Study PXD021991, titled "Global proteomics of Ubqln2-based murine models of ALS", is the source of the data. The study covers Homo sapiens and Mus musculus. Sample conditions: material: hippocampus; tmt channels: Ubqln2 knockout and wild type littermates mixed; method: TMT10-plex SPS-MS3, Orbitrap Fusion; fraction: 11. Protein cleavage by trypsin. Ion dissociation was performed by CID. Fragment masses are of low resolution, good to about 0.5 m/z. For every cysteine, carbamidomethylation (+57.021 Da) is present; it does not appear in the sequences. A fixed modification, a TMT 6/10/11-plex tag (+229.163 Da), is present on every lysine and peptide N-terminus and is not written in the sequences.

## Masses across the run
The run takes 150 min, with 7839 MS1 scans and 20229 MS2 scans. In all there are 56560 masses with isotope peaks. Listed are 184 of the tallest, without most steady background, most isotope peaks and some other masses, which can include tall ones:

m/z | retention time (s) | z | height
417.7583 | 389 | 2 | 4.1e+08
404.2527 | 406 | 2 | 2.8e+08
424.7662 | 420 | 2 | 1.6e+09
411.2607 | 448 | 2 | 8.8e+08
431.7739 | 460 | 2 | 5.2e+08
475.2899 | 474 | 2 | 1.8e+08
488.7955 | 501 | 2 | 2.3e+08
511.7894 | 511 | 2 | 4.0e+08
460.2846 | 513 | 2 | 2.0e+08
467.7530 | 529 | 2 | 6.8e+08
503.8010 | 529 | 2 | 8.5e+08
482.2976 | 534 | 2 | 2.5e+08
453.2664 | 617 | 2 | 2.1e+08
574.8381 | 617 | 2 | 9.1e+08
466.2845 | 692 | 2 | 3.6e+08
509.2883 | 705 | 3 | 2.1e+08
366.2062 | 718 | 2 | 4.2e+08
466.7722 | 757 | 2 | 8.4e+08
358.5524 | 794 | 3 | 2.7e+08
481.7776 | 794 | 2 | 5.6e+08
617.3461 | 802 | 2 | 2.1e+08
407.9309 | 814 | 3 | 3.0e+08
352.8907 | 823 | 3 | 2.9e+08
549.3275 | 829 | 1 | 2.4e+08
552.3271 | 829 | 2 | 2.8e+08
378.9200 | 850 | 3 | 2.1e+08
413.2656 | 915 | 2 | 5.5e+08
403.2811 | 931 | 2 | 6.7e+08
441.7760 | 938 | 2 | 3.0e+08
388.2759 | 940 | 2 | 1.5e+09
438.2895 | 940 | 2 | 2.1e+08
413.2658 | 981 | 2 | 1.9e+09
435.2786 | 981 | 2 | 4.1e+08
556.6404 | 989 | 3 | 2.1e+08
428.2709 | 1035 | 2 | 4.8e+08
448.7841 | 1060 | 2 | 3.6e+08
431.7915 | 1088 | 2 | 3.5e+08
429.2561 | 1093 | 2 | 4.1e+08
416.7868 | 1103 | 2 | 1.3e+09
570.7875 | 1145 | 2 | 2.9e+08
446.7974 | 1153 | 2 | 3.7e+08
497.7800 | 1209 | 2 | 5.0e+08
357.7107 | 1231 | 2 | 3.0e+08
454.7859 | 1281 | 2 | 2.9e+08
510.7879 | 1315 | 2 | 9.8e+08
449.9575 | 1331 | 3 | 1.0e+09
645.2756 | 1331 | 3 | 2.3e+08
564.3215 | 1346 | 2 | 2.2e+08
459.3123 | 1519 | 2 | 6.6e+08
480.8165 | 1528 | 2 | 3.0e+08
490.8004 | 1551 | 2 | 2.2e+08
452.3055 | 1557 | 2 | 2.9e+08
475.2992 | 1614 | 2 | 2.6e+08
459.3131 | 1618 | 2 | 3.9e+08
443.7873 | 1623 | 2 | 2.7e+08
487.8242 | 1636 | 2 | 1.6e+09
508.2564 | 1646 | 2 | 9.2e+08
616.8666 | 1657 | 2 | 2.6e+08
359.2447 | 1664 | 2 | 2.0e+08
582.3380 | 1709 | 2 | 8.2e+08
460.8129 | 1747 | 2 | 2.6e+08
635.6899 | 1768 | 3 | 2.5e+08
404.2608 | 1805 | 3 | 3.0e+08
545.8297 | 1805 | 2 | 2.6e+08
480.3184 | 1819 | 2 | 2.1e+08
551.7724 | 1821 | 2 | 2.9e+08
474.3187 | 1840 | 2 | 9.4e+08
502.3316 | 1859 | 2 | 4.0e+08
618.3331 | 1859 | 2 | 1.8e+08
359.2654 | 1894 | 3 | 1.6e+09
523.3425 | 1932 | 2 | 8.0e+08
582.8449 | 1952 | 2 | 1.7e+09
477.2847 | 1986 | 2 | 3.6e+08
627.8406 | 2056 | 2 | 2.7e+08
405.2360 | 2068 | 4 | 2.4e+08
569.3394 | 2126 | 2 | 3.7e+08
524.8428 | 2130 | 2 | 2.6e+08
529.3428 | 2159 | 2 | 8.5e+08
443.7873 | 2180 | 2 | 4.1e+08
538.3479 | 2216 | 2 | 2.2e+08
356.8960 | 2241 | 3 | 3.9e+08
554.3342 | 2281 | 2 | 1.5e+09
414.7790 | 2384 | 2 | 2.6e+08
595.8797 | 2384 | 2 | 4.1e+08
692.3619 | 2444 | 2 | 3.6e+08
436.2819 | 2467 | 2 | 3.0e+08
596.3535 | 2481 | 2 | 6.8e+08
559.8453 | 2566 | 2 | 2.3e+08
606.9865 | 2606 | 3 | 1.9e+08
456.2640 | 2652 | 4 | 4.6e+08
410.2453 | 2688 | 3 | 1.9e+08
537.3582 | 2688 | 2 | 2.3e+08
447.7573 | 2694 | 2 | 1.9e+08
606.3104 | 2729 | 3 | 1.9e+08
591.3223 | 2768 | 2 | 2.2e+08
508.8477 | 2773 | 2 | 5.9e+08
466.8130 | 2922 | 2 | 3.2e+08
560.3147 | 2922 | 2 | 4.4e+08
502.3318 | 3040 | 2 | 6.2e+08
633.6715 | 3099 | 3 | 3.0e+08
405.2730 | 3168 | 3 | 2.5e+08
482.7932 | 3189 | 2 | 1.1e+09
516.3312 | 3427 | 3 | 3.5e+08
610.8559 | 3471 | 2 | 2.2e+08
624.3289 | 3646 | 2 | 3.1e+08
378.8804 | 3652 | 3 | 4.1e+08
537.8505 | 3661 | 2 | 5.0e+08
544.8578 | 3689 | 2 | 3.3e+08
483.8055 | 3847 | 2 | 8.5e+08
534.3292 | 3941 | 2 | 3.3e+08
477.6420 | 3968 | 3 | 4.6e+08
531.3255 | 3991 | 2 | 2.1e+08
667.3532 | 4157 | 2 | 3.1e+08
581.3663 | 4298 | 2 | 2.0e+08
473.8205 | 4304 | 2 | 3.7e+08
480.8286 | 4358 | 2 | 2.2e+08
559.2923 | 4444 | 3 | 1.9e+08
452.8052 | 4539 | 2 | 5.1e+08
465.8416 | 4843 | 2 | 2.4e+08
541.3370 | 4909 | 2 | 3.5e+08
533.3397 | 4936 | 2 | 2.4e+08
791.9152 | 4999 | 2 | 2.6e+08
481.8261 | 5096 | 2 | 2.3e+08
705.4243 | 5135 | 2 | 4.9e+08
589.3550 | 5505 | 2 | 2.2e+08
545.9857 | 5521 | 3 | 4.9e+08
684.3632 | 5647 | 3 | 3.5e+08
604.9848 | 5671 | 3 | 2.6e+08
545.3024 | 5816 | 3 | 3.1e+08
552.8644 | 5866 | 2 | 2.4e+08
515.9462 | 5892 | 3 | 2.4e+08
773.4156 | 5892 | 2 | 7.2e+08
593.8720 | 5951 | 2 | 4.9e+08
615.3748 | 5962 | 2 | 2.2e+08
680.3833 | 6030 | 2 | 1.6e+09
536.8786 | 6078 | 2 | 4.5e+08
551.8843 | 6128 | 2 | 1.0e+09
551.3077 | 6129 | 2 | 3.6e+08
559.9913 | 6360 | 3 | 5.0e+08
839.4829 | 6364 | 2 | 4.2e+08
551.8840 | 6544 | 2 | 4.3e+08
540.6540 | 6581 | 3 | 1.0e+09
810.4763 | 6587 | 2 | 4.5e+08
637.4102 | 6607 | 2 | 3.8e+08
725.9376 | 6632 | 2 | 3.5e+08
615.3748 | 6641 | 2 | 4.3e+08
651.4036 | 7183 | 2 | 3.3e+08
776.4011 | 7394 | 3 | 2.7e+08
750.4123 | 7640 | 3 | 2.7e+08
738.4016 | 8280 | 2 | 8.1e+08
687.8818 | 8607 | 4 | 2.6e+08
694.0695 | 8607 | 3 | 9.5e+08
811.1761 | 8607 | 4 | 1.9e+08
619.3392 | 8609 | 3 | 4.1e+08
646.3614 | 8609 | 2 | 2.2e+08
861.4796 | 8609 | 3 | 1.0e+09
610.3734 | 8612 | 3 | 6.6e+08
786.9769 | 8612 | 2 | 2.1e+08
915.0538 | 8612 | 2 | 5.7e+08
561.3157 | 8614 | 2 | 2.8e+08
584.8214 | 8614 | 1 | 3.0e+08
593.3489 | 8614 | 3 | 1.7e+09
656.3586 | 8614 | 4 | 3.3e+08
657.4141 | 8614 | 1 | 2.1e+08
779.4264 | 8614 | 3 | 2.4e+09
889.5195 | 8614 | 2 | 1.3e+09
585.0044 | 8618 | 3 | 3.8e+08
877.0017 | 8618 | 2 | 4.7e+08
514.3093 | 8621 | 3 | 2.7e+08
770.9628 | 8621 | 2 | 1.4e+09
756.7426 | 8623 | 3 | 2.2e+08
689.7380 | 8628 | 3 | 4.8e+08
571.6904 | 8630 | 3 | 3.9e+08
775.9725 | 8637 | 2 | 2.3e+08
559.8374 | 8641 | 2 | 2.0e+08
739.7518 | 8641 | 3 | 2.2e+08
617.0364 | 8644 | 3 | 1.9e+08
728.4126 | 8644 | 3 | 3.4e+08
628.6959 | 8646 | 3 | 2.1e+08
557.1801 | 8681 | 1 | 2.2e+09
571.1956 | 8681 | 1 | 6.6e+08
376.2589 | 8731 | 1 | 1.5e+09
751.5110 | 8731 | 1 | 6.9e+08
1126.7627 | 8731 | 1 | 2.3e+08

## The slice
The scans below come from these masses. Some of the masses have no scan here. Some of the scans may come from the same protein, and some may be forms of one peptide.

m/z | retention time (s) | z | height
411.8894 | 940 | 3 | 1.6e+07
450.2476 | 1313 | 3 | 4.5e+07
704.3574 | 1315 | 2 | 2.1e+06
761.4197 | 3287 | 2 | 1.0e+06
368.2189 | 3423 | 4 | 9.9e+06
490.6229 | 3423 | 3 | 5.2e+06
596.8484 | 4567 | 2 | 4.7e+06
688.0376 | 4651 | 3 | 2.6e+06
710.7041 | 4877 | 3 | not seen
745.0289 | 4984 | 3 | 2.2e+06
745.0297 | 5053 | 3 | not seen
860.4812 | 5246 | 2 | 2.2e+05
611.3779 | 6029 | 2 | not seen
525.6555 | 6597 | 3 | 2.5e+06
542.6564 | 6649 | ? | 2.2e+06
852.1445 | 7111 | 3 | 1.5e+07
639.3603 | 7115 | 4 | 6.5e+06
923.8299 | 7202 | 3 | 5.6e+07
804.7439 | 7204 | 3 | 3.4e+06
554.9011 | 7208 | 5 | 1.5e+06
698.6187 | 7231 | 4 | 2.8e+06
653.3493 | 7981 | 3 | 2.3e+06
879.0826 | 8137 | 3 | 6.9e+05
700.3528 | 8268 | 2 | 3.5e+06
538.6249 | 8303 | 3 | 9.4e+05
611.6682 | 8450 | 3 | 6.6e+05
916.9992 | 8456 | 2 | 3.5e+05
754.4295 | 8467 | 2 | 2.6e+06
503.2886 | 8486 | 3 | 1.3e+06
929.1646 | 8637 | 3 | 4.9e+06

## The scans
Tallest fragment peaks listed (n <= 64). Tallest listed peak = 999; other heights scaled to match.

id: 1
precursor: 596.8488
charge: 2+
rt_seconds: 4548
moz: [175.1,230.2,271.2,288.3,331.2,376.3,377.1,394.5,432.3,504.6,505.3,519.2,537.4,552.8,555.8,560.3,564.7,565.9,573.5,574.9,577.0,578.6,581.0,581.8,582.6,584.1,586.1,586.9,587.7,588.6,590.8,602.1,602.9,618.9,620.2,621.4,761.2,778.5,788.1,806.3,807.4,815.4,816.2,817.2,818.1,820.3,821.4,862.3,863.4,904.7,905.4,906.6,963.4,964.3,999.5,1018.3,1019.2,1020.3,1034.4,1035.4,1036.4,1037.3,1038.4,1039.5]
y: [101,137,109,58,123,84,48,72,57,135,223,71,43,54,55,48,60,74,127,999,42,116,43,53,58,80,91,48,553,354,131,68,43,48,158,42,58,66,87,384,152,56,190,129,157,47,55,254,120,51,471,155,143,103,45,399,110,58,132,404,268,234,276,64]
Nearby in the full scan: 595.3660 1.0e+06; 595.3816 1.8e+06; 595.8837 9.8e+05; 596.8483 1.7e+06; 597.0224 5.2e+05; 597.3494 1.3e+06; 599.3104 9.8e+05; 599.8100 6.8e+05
Possible sequences: {"TTSTWVLR": "confident"}
Labelled peaks:
175.1 y1
862.3 y7
331.2 b1
519.2 b3
620.2 b4
806.3 b5
905.4 b6
1018.3 b7
587.7 prec-H2O++
807.4 b5 13C
863.4 y7 13C
906.6 b6 13C
1019.2 b7 13C

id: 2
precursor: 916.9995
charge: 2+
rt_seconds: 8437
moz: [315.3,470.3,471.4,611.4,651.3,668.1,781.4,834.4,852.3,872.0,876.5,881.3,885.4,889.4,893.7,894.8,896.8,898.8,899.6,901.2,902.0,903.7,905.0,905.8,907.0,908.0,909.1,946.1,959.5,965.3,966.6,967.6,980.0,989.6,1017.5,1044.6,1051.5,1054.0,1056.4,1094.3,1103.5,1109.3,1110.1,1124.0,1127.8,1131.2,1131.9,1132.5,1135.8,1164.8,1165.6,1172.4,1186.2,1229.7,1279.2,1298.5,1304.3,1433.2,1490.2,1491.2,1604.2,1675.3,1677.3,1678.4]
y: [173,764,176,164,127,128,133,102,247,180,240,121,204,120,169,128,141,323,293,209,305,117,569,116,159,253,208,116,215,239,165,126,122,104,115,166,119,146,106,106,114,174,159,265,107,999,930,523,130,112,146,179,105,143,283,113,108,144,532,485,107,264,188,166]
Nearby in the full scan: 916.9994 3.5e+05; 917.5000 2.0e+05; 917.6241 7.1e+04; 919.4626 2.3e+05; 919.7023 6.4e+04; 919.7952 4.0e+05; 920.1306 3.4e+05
Possible sequences: {"IGPNIQLAECYGLR": "fairly confident"}
Labelled peaks:
668.1 y5
1109.3 y9
852.3 b6
965.3 b7
1165.6 b9
834.4 b6-H2O
611.4 b4 or y10++
908.0 prec-H2O++

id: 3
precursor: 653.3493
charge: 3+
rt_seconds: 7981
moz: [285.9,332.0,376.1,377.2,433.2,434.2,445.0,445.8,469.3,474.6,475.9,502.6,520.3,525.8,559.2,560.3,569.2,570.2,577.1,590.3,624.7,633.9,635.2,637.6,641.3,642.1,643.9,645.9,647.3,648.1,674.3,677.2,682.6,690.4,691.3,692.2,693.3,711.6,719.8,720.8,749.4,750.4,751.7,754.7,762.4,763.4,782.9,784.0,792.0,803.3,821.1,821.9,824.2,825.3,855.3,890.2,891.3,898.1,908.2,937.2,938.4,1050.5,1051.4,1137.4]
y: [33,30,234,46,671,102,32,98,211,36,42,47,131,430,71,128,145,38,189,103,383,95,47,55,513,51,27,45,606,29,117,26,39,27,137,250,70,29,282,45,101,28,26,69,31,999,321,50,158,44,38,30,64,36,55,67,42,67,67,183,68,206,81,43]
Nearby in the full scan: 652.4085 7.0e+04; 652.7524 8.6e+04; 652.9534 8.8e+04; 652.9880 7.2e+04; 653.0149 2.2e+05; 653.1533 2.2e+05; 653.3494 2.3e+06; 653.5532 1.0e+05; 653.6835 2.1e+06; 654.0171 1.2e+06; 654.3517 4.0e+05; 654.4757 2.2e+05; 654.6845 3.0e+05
Possible sequences: {"CTVSFLLSEDGSGK": "confident"}
Labelled peaks:
376.1 y1
433.2 y2
520.3 y3
577.1 y4
692.2 y5
908.2 y7
641.3 y10++
590.3 b3
677.2 b4
824.2 b5
937.2 b6
469.3 b6++
1050.5 b7
525.8 b7++
1137.4 b8
569.2 b8++
633.9 b9++
691.3 b10++
719.8 b11++
763.4 b12++
792.0 b13++
674.3 y5-H2O
803.3 y6-H2O
445.8 y7-H2O++
624.7 b9-H2O++
782.9 b13-H2O++
560.3 b8-H2O++ or y4-NH3
647.3 prec-H2O+++
377.2 y1 13C
434.2 y2 13C
693.3 y5 13C
825.3 b5 13C
938.4 b6 13C
1051.4 b7 13C

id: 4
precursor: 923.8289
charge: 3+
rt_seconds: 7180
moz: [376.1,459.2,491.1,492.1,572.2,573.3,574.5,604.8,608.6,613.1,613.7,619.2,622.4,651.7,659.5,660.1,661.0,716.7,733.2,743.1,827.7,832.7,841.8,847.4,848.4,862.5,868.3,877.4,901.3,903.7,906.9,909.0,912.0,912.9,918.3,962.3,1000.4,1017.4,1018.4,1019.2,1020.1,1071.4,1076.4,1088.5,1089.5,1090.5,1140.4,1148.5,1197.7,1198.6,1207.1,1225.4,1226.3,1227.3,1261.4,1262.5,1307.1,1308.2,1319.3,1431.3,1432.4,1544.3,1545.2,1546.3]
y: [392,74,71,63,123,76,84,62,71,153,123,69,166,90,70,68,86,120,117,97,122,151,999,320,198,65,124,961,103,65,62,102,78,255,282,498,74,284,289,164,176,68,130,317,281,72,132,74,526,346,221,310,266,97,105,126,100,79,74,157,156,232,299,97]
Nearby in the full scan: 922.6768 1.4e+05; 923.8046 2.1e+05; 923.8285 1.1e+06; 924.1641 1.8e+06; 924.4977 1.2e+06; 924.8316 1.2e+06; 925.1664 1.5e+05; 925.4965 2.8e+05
Possible sequences: {"QTIGNSCGTIGLIHAVANNQDK": "confident"}
Labelled peaks:
376.1 y1
491.1 y2
619.2 y3
733.2 y4
847.4 y5
918.3 y6
1017.4 y7
1088.5 y8
1225.4 y9
613.1 y9++
1207.1 y21++
459.2 b2
572.2 b3
1148.5 b9
1261.4 b10
716.7 b12++
841.8 b14++
877.4 b15++
1076.4 b19++
1140.4 b20++
1197.7 b21++
901.3 y6-NH3
1000.4 y7-NH3
868.3 b15-NH3++ or b15-H2O++
962.3 b17++ or a7
848.4 y5 13C
1226.3 y9 13C

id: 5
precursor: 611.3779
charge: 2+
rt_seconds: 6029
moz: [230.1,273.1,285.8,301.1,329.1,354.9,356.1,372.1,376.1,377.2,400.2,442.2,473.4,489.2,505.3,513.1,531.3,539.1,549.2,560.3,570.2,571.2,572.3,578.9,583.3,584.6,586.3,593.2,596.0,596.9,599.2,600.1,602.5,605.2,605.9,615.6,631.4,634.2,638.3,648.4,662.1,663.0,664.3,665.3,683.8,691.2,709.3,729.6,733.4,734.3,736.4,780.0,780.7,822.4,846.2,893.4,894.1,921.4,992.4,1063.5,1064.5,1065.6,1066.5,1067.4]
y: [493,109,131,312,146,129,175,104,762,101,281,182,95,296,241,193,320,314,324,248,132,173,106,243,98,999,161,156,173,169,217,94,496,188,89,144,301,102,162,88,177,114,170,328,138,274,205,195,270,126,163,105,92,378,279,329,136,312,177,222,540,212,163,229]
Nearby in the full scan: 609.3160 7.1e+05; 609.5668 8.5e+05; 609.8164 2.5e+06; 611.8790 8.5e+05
Possible sequences: {"AVMMAIK": "confident"}
Labelled peaks:
376.1 y1
489.2 y2
560.3 y3
691.2 y4
822.4 y5
921.4 y6
301.1 b1
400.2 b2
531.3 b3
662.1 b4
733.4 b5
846.2 b6
513.1 b3-H2O
273.1 a1
372.1 a2
602.5 prec-H2O++
377.2 y1 13C
734.3 b5 13C

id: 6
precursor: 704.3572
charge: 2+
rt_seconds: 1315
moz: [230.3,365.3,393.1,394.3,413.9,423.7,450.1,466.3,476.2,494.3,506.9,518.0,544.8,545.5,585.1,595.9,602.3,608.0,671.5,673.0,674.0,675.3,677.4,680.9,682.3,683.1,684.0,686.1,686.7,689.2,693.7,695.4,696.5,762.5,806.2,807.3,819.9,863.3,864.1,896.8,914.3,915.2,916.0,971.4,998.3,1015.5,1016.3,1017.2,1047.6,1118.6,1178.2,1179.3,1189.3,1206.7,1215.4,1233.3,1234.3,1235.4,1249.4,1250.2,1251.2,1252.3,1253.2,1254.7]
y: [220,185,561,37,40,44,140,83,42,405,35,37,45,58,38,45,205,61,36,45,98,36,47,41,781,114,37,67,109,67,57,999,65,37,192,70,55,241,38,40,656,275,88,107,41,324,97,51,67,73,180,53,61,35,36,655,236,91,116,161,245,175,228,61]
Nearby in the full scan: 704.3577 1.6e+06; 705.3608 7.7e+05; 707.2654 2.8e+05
Possible sequences: {"YTPNTGPSADR": "confident"}
Labelled peaks:
602.3 y6
914.3 y9
1015.5 y10
393.1 b1
494.3 b2
806.2 b5
863.3 b6
1233.3 b10
585.1 y6-NH3
998.3 y10-NH3
476.2 b2-H2O
1215.4 b10-H2O
365.3 a1
466.3 a2
677.4 a4
695.4 prec-H2O++
394.3 b1 13C
807.3 b5 13C
864.1 b6 13C
915.2 y9 13C
1016.3 y10 13C
1234.3 b10 13C

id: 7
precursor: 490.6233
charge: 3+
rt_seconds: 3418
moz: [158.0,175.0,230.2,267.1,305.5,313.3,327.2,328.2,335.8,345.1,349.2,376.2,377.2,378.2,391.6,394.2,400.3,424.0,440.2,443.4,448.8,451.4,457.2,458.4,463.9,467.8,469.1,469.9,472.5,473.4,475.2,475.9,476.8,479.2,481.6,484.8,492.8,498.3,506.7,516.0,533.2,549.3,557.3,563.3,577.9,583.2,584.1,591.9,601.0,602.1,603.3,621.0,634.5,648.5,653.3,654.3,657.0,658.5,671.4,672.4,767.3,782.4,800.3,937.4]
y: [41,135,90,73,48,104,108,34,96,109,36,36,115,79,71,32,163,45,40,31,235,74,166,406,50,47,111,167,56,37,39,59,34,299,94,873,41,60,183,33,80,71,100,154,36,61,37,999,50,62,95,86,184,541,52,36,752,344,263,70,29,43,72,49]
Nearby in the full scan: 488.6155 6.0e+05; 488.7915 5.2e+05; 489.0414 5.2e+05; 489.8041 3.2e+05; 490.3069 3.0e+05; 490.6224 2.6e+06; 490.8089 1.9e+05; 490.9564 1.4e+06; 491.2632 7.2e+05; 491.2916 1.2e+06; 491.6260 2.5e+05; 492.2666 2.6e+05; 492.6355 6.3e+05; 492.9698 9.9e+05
Possible sequences: {"FRHENVIGIR": "confident"}
Labelled peaks:
175.0 y1
345.1 y3
458.4 y4
557.3 y5
671.4 y6
800.3 y7
937.4 y8
469.1 y8++
313.3 y8+++
377.2 b1
533.2 b2
267.1 b2++
335.8 b3++
400.3 b4++
457.2 b5++
506.7 b6++
563.3 b7++
591.9 b8++
648.5 b9++
158.0 y1-NH3
440.2 y4-H2O
653.3 b3-NH3
349.2 a1
484.8 prec-H2O+++
672.4 y6 13C

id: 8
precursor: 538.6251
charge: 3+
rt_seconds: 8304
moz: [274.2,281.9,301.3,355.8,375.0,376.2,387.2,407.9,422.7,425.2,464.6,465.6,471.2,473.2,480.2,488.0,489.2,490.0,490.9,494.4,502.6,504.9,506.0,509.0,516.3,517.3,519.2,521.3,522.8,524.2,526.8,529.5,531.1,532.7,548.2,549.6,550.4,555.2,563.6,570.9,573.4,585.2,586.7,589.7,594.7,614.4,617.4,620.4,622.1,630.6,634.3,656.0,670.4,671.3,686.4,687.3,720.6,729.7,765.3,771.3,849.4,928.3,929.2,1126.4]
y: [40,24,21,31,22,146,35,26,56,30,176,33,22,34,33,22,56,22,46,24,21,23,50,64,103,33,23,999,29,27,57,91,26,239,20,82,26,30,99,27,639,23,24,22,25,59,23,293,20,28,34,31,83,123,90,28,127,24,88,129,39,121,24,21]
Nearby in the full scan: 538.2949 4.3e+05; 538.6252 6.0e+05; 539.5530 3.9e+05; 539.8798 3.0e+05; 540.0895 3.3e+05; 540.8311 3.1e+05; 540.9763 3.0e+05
Possible sequences: {"M[+15.9949]ISGMYLGEIVR": "fairly confident"}
Labelled peaks:
274.2 y2
387.2 y3
516.3 y4
573.4 y5
686.4 y6
849.4 y7
425.2 y7++
490.9 y8++
634.3 b4
765.3 b5
928.3 b6
464.6 b6++
521.3 b7++
549.6 b8++
671.3 b10++
720.6 b11++
532.7 prec-H2O+++
517.3 y4 13C
687.3 y6 13C
929.2 b6 13C

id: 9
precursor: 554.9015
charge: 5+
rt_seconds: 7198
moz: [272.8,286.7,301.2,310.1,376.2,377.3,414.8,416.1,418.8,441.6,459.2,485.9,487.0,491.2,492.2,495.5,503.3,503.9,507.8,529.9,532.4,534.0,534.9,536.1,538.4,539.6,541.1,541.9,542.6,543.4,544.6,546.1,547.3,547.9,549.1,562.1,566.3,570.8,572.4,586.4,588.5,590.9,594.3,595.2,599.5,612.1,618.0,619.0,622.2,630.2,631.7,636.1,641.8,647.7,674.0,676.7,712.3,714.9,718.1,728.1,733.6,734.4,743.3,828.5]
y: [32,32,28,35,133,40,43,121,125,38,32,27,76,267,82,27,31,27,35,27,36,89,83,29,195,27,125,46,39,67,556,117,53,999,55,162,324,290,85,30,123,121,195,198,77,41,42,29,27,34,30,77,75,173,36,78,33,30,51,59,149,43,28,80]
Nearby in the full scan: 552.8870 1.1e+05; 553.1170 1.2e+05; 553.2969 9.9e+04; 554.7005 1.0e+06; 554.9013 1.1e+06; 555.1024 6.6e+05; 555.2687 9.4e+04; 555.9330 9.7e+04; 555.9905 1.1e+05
Possible sequences: {"QTIGNSCGTIGLIHAVANNQDK at M+1": "confident"}
Labelled peaks:
376.2 y1
491.2 y2
594.3 y15+++
459.2 b2
572.4 b3
743.3 b5
544.6 a3 or y8++
733.6 y4 or y19+++
377.3 y1 13C
492.2 y2 13C

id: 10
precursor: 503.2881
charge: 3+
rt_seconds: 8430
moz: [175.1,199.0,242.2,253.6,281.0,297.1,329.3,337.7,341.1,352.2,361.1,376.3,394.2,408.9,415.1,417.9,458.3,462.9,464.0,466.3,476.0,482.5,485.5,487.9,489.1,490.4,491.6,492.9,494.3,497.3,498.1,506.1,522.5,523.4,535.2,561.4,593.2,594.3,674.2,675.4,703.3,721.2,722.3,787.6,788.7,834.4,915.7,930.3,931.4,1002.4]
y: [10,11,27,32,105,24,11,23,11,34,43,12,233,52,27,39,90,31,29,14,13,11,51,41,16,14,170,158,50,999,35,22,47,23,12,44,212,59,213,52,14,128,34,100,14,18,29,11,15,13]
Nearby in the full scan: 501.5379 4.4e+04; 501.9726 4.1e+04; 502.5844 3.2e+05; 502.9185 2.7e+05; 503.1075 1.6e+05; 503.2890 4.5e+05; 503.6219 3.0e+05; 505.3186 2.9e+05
Possible sequences: {"VTMILQSPSFR": "confident"}
Labelled peaks:
506.1 y4
253.6 y4++
593.2 y5
297.1 y5++
721.2 y6
361.1 y6++
417.9 y7++
281.0 b3++
674.2 b4
787.6 b5
394.2 b5++
458.3 b6++
1002.4 b7
352.2 y6-H2O++
492.9 b7-H2O++
497.3 prec-H2O+++
594.3 y5 13C
675.4 b4 13C
722.3 y6 13C
788.7 b5 13C

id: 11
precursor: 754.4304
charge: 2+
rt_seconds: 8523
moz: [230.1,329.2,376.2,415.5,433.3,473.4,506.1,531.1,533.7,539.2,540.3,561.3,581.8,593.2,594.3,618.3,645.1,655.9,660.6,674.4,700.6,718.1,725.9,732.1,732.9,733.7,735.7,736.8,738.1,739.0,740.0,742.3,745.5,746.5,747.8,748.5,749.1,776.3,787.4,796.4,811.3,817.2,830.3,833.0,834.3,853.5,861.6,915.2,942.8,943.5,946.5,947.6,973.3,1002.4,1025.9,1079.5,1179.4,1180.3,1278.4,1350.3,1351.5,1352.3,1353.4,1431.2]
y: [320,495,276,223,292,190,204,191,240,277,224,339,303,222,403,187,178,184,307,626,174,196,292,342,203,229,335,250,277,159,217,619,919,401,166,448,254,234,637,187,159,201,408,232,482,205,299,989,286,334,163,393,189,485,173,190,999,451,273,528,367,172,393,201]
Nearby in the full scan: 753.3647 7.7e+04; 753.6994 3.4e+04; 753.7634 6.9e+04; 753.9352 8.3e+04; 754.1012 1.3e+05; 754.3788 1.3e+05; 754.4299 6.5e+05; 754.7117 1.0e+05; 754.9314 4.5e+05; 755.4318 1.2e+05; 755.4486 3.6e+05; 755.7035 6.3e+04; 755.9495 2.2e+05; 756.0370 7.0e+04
Same neutral mass as scan 10, at another charge, but 2 min later. The peaks in common include that scan's b4, b5, b7, y4 and y5.
Possible sequences: {"VTMILQSPSFR": "confident"}
Labelled peaks:
506.1 y4
593.2 y5
834.3 y7
947.6 y8
1179.4 y10
329.2 b1
561.3 b3
674.4 b4
787.4 b5
1002.4 b7
745.5 prec-H2O++
1180.3 y10 13C

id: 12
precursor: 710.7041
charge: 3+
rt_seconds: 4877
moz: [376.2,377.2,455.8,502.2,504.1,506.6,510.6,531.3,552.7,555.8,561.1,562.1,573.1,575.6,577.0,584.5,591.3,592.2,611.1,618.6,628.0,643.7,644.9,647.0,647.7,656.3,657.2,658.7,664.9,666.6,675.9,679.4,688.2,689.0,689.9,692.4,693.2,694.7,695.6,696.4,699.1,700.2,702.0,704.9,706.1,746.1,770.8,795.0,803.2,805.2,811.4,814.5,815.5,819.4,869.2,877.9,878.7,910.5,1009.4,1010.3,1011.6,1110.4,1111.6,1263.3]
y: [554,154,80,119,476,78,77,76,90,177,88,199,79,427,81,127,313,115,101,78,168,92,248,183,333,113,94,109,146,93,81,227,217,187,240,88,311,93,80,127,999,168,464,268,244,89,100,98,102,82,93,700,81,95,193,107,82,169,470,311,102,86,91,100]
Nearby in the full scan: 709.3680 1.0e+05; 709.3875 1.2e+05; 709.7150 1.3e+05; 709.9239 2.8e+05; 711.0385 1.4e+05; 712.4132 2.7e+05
Possible sequences: {"YSN[+0.9840]SEVVTGSGLDSQK": "fairly confident"}
Labelled peaks:
376.2 y1
504.1 y2
591.3 y3
819.4 y5
510.6 y8++
561.1 y9++
611.1 y10++
811.4 b5
910.5 b6
455.8 b6++
1009.4 b7
1110.4 b8
555.8 b8++
584.5 b9++
628.0 b10++
656.3 b11++
877.9 b15++
573.1 y3-H2O
688.2 y4-H2O
575.6 b9-H2O++
618.6 b10-H2O++
704.9 prec-H2O+++
377.2 y1 13C
592.2 y3 13C
1010.3 b7 13C

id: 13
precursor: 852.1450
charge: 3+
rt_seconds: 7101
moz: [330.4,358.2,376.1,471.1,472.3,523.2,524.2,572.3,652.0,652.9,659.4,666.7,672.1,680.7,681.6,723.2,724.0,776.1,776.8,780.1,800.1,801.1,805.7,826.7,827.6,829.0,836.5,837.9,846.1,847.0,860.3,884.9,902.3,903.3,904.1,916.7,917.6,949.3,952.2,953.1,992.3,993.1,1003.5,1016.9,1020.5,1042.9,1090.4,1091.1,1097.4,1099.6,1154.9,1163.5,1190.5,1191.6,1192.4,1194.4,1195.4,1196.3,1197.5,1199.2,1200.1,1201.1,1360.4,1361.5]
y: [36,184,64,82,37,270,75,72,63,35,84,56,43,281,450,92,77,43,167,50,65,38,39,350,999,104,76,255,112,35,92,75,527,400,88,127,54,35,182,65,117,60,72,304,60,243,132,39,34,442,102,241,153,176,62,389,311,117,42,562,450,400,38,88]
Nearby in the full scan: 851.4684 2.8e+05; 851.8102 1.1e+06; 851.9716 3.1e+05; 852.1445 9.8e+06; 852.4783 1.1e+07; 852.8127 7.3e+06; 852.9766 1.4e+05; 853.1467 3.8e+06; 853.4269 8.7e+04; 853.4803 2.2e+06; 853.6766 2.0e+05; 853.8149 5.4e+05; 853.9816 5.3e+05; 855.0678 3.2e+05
Possible sequences: {"QLTSQDTKPTCLAEFK": "confident"}
Labelled peaks:
376.1 y1
523.2 y2
723.2 y4
836.5 y5
1097.4 y7
1194.4 y8
776.8 y9++
826.7 y10++
992.3 y13++
1042.9 y14++
471.1 b2
572.3 b3
659.4 b4
902.3 b6
1003.5 b7
680.7 b8++
780.1 b10++
860.3 b11++
916.7 b12++
952.2 b13++
1016.9 b14++
358.2 b1 or y1-H2O
846.1 prec-H2O+++
524.2 y2 13C
1195.4 y8 13C

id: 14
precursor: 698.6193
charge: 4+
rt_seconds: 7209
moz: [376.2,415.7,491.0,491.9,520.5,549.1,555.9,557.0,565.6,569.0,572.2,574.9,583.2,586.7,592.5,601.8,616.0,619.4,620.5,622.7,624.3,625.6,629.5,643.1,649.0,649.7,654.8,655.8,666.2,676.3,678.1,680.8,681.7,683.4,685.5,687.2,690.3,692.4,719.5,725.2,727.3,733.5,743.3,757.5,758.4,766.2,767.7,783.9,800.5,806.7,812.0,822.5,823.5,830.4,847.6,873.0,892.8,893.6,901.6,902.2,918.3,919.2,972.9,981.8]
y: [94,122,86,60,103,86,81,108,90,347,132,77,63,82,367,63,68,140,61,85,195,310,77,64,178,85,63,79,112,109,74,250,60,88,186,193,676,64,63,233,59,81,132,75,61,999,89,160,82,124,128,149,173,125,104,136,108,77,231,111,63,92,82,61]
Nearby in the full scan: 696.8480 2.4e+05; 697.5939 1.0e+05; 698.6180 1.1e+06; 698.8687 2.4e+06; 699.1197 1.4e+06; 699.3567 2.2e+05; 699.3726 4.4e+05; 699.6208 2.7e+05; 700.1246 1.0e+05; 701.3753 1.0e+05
Possible sequences: no peptide assigned

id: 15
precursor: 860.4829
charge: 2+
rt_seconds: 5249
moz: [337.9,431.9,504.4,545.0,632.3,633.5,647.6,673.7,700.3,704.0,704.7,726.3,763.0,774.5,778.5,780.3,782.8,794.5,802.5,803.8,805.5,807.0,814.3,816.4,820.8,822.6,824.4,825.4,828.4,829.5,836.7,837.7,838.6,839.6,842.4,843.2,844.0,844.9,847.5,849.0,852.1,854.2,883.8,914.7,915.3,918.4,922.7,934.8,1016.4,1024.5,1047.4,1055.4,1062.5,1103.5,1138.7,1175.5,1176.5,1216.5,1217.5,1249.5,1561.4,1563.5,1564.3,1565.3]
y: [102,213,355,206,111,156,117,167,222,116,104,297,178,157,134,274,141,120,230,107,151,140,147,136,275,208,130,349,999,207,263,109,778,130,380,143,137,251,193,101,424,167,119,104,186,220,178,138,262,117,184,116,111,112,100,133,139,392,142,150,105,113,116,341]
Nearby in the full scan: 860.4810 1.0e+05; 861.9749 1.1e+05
Possible sequences: {"DSLQELTAEQK": "confident"}
Labelled peaks:
504.4 y2
918.4 y6
1047.4 y7
1175.5 y8
431.9 b2
915.3 b6
1016.4 b7
1216.5 b9
1217.5 b9 13C

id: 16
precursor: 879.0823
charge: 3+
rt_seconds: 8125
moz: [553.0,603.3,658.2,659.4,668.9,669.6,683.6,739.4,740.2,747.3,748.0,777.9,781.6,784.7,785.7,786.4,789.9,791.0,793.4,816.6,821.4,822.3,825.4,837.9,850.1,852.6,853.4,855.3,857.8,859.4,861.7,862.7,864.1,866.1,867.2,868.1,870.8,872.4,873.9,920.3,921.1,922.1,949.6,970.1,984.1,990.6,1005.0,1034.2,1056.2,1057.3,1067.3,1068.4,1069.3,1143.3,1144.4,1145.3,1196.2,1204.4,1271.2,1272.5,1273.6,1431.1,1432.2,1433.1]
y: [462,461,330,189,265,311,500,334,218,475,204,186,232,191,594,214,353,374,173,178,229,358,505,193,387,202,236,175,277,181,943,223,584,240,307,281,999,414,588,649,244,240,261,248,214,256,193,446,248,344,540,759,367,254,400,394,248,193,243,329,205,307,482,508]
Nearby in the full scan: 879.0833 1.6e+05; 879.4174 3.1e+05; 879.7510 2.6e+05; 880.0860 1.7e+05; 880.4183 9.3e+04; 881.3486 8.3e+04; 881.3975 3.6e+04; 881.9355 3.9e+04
Possible sequences: {"TTPEYVFHCQSSVMSVCFAR": "confident"}
Labelled peaks:
553.0 y4
739.4 y6
1056.2 y9
1143.3 y10
784.7 y13++
658.2 b4
821.4 b5
920.3 b6
1067.3 b7
1204.4 b8
747.3 b10++
921.1 b6 13C

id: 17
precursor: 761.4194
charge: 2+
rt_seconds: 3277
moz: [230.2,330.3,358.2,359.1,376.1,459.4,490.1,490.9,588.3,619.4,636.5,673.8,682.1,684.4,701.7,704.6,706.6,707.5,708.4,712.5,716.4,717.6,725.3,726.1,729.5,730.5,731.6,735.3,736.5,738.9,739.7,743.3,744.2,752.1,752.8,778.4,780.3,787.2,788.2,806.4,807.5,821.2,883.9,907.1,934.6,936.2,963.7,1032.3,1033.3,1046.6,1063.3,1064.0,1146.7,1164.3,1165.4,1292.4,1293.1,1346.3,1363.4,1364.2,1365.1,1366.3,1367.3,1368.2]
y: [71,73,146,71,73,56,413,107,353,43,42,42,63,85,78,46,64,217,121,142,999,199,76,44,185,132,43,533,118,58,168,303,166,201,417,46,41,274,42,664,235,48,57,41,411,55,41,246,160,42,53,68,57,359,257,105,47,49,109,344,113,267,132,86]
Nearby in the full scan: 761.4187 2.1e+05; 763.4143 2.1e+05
Possible sequences: {"QTEFAPEGGK": "confident"}
Labelled peaks:
376.1 y1
490.1 y3
619.4 y4
716.4 y5
787.2 y6
934.6 y7
1063.3 y8
1164.3 y9
358.2 b1
588.3 b3
735.3 b4
806.4 b5
1032.3 b7
1046.6 y8-NH3
707.5 a4
778.4 a5
752.1 prec-H2O++
807.5 b5 13C
1033.3 b7 13C
1165.4 y9 13C

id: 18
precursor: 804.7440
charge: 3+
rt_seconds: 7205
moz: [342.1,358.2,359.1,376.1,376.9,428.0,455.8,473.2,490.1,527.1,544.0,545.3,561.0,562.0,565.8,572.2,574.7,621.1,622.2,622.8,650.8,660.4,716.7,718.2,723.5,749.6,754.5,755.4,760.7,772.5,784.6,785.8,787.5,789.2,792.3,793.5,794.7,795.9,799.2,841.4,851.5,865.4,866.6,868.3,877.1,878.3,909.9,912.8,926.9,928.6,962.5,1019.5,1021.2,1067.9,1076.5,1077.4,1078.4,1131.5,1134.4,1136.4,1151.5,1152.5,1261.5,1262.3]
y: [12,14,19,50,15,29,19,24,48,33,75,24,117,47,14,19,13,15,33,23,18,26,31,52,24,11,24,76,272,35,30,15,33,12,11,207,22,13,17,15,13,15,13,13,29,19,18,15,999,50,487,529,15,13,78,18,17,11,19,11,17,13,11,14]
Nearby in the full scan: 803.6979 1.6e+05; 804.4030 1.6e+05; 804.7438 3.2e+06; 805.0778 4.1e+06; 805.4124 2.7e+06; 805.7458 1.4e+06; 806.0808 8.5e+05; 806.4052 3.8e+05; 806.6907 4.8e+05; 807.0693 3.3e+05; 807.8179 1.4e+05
Relative to scan 4, the neutral mass is about 357.25 Da lighter. The peaks in common include that scan's b15++. Shifted by that mass: that scan's y4 to 376.1 (y3 here), y5 to 490.1 (y4 here), y6 to 561.0 (y5 here).
Possible sequences: {"QTIGNSCGTIGLIHAVANNQD": "confident"}
Labelled peaks:
376.1 y3
490.1 y4
561.0 y5
877.1 b15++
926.9 b16++
473.2 y4-NH3
622.2 b10-H2O++
376.9 y3 13C
562.0 y5 13C

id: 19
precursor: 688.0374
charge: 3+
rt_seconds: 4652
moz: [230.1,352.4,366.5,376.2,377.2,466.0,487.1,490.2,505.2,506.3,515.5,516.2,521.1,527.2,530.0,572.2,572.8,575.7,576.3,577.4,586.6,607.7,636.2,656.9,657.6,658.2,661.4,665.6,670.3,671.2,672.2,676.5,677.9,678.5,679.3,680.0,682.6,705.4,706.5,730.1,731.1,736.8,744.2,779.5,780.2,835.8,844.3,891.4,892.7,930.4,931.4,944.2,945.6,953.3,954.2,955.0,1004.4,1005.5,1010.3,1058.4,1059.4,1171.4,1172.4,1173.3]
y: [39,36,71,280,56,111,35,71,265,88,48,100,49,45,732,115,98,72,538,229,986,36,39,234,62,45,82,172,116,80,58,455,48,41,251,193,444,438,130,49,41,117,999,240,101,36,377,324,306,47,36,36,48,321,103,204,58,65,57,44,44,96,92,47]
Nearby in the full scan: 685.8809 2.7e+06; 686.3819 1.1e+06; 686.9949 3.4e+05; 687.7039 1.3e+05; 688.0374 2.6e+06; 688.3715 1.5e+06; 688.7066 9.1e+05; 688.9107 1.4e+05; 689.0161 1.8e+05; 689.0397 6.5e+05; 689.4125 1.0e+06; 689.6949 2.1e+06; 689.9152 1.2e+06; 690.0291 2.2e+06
Possible sequences: {"SREEAQQLWEAEK": "confident"}
Labelled peaks:
376.2 y1
505.2 y2
576.3 y3
705.4 y4
891.4 y5
1004.4 y6
930.4 b6
466.0 b6++
1058.4 b7
530.0 b7++
1171.4 b8
586.6 b8++
679.3 b9++
744.2 b10++
779.5 b11++
844.3 b12++
670.3 b9-H2O++
377.2 y1 13C
506.3 y2 13C
577.4 y3 13C
706.5 y4 13C
931.4 b6 13C

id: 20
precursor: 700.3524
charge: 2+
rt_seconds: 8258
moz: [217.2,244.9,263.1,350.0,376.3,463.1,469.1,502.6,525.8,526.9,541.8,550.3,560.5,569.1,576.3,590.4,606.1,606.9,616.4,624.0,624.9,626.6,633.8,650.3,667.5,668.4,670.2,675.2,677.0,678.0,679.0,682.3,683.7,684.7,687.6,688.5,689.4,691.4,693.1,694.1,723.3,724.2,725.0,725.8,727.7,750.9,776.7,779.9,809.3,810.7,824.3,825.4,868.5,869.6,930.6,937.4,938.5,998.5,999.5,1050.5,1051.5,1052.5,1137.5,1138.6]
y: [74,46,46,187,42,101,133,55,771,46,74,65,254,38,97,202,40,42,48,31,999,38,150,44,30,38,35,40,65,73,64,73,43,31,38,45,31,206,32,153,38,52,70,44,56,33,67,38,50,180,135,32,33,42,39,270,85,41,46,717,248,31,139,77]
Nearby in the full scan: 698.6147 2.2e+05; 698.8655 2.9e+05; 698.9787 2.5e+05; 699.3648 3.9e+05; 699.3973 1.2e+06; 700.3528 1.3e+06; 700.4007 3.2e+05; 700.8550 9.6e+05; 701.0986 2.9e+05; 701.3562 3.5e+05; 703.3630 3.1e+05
Relative to scan 3, this peptide measures about 558.34 Da lighter. Recurring here: that scan's b3, b5, b6, b7 and b8. Moved by the same mass: scan 3's y7 to 350.0 (y3 here).
Possible sequences: {"CTVSFLLSED": "confident"}
Labelled peaks:
263.1 y2
350.0 y3
463.1 y4
576.3 y5
723.3 y6
590.4 b3
824.3 b5
937.4 b6
1050.5 b7
1137.5 b8
691.4 prec-H2O++
825.4 b5 13C
938.5 b6 13C
1051.5 b7 13C
1138.6 b8 13C

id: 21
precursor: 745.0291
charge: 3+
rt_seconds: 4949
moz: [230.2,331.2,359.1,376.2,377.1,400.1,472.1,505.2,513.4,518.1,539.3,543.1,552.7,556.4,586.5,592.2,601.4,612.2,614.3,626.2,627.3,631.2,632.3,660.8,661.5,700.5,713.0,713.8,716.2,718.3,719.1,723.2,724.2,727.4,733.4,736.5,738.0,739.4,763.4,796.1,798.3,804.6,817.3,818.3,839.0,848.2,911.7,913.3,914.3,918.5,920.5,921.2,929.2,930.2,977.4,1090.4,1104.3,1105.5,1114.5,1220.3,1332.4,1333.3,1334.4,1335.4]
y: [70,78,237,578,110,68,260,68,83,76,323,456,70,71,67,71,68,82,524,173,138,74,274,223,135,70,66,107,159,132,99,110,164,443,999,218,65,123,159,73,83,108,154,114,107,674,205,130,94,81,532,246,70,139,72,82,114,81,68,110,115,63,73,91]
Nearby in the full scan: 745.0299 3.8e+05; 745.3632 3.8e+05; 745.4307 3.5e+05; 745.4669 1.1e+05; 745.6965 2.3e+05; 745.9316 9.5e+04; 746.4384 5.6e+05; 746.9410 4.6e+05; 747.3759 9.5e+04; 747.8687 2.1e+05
Possible sequences: {"GLGQMTTN[+0.9840]ADTDGDSYK": "fairly confident"}
Labelled peaks:
376.2 y1
539.3 y2
626.2 y3
798.3 y5
913.3 y6
400.1 b2
716.2 b5
817.3 b6
918.5 b7
552.7 b9++
660.8 b11++
718.3 b12++
804.6 b14++
848.2 b15++
929.2 b16++
359.1 y1-NH3
723.2 y4-H2O
724.2 y4-NH3
556.4 y8-H2O++
839.0 b15-H2O++
920.5 b16-H2O++
377.1 y1 13C
914.3 y6 13C

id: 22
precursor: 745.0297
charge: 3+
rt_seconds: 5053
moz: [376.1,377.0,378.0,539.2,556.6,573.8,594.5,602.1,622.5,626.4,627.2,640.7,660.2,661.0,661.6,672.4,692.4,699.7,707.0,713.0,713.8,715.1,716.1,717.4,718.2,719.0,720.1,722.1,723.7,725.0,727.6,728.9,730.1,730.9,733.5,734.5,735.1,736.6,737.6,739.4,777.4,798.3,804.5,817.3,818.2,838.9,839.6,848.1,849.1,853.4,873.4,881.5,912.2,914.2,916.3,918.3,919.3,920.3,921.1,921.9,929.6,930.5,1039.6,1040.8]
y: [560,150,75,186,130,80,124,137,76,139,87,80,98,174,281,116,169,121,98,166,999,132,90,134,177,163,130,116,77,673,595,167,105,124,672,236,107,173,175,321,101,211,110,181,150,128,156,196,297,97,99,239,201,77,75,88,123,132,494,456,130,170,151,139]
Possible sequences: {"GLGQMTTN[+0.9840]ADTDGDSYK": "tentative", "GLGQ[+0.9840]MTTNADTDGDSYK": "doubtful"}
The site of the modification is ambiguous.
Labelled peaks for the leading candidate:
376.1 y1
539.2 y2
626.4 y3
798.3 y5
817.3 b6
918.3 b7
661.0 b11++
718.2 b12++
804.5 b14++
929.6 b16++
377.0 y1 13C

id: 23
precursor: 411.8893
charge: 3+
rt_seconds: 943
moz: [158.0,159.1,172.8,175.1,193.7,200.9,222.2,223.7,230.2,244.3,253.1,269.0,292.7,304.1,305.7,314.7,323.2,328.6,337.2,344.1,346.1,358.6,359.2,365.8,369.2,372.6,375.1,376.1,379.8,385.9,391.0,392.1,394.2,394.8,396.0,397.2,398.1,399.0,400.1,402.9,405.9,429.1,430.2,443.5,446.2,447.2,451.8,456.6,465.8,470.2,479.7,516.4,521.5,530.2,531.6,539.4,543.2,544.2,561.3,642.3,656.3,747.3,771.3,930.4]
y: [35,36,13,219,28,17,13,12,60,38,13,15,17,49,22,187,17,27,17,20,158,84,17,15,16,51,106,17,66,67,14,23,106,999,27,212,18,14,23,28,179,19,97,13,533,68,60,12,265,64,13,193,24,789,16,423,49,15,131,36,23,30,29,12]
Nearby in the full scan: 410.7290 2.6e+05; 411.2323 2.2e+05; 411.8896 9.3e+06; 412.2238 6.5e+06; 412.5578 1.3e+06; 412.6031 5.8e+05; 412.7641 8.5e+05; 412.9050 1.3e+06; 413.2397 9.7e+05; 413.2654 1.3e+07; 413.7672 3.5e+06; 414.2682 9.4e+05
Possible sequences: {"RTWDAAER": "confident"}
Labelled peaks:
175.1 y1
304.1 y2
375.1 y3
446.2 y4
561.3 y5
747.3 y6
193.7 b1++
244.3 b2++
394.8 b4++
430.2 b5++
930.4 b6
465.8 b6++
530.2 b7++
158.0 y1-NH3
543.2 y5-H2O
470.2 b2-NH3
656.3 b3-NH3
771.3 b4-NH3
405.9 prec-H2O+++
159.1 W immonium
376.1 y3 13C
447.2 y4 13C
544.2 y5-H2O 13C

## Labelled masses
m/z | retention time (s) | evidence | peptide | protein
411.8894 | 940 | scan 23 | RTWDAAER | Vcan
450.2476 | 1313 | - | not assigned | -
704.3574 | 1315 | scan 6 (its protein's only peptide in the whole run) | YTPNTGPSADR | Mdga2 (rests on one peptide)
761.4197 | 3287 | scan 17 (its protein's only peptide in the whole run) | QTEFAPEGGK | Arl14ep (rests on one peptide)
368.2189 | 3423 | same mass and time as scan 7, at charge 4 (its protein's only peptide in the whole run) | FRHENVIGIR | Mapk3 (rests on one peptide)
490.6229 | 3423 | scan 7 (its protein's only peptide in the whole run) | FRHENVIGIR | Mapk3 (rests on one peptide)
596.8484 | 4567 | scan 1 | TTSTWVLR | Faim
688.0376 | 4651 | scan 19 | SREEAQQLWEAEK | Ptk2b
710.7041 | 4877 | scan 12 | YSN[+0.9840]SEVVTGSGLDSQK | Cyfip2
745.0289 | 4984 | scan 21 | GLGQMTTN[+0.9840]ADTDGDSYK | Add2
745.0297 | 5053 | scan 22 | GLGQMTTN[+0.9840]ADTDGDSYK (only a guess) | Add2, if the peptide is right
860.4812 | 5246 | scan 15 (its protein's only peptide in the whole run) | DSLQELTAEQK | Nup88 (rests on one peptide)
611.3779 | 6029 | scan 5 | AVMMAIK | Iars1
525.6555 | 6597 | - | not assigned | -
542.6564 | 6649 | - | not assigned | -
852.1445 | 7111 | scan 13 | QLTSQDTKPTCLAEFK | Ptk2b
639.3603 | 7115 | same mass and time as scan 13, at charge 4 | QLTSQDTKPTCLAEFK | Ptk2b
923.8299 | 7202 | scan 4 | QTIGNSCGTIGLIHAVANNQDK | Uchl1
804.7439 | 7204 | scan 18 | QTIGNSCGTIGLIHAVANNQD | Uchl1
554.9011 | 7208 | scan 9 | QTIGNSCGTIGLIHAVANNQDK at M+1 | Uchl1
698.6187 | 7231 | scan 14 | not assigned | -
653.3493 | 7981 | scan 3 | CTVSFLLSEDGSGK | Hk1
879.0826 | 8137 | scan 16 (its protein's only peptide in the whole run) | TTPEYVFHCQSSVMSVCFAR | Dync1i1 (rests on one peptide)
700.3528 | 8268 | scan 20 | CTVSFLLSED | Hk1
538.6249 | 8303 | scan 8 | M[+15.9949]ISGMYLGEIVR | Hk1 (or a close relative)
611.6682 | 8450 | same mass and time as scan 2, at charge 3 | IGPNIQLAECYGLR | Ptk2b
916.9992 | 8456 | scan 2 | IGPNIQLAECYGLR | Ptk2b
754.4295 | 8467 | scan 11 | VTMILQSPSFR | Add2
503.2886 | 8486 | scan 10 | VTMILQSPSFR | Add2
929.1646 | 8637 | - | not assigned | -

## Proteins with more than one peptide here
- Scans 2, 13 and 19: 3 peptides of Protein-tyrosine kinase 2-beta (Ptk2b, Q9QVP9). These scans cover residues 80-93, 288-303 and 789-801 of its 1009 residues.
- Scans 3, 8 and 20: 3 peptides of Hexokinase-1 (Hk1, P17710). These scans cover residues 800-811 and 942-955 of its 974 residues. 1 of the peptides could also come from a close relative.
- Scans 4, 9 and 18: 2 peptides of Ubiquitin carboxyl-terminal hydrolase isozyme L1 (Uchl1, Q9R0P9). These scans cover residues 84-105 of its 223 residues.
- Scans 10, 11 and 21: 2 peptides of Beta-adducin (Add2, Q9QYB8). These scans cover residues 54-64 and 664-680 of its 725 residues. Scan 22 may belong here too.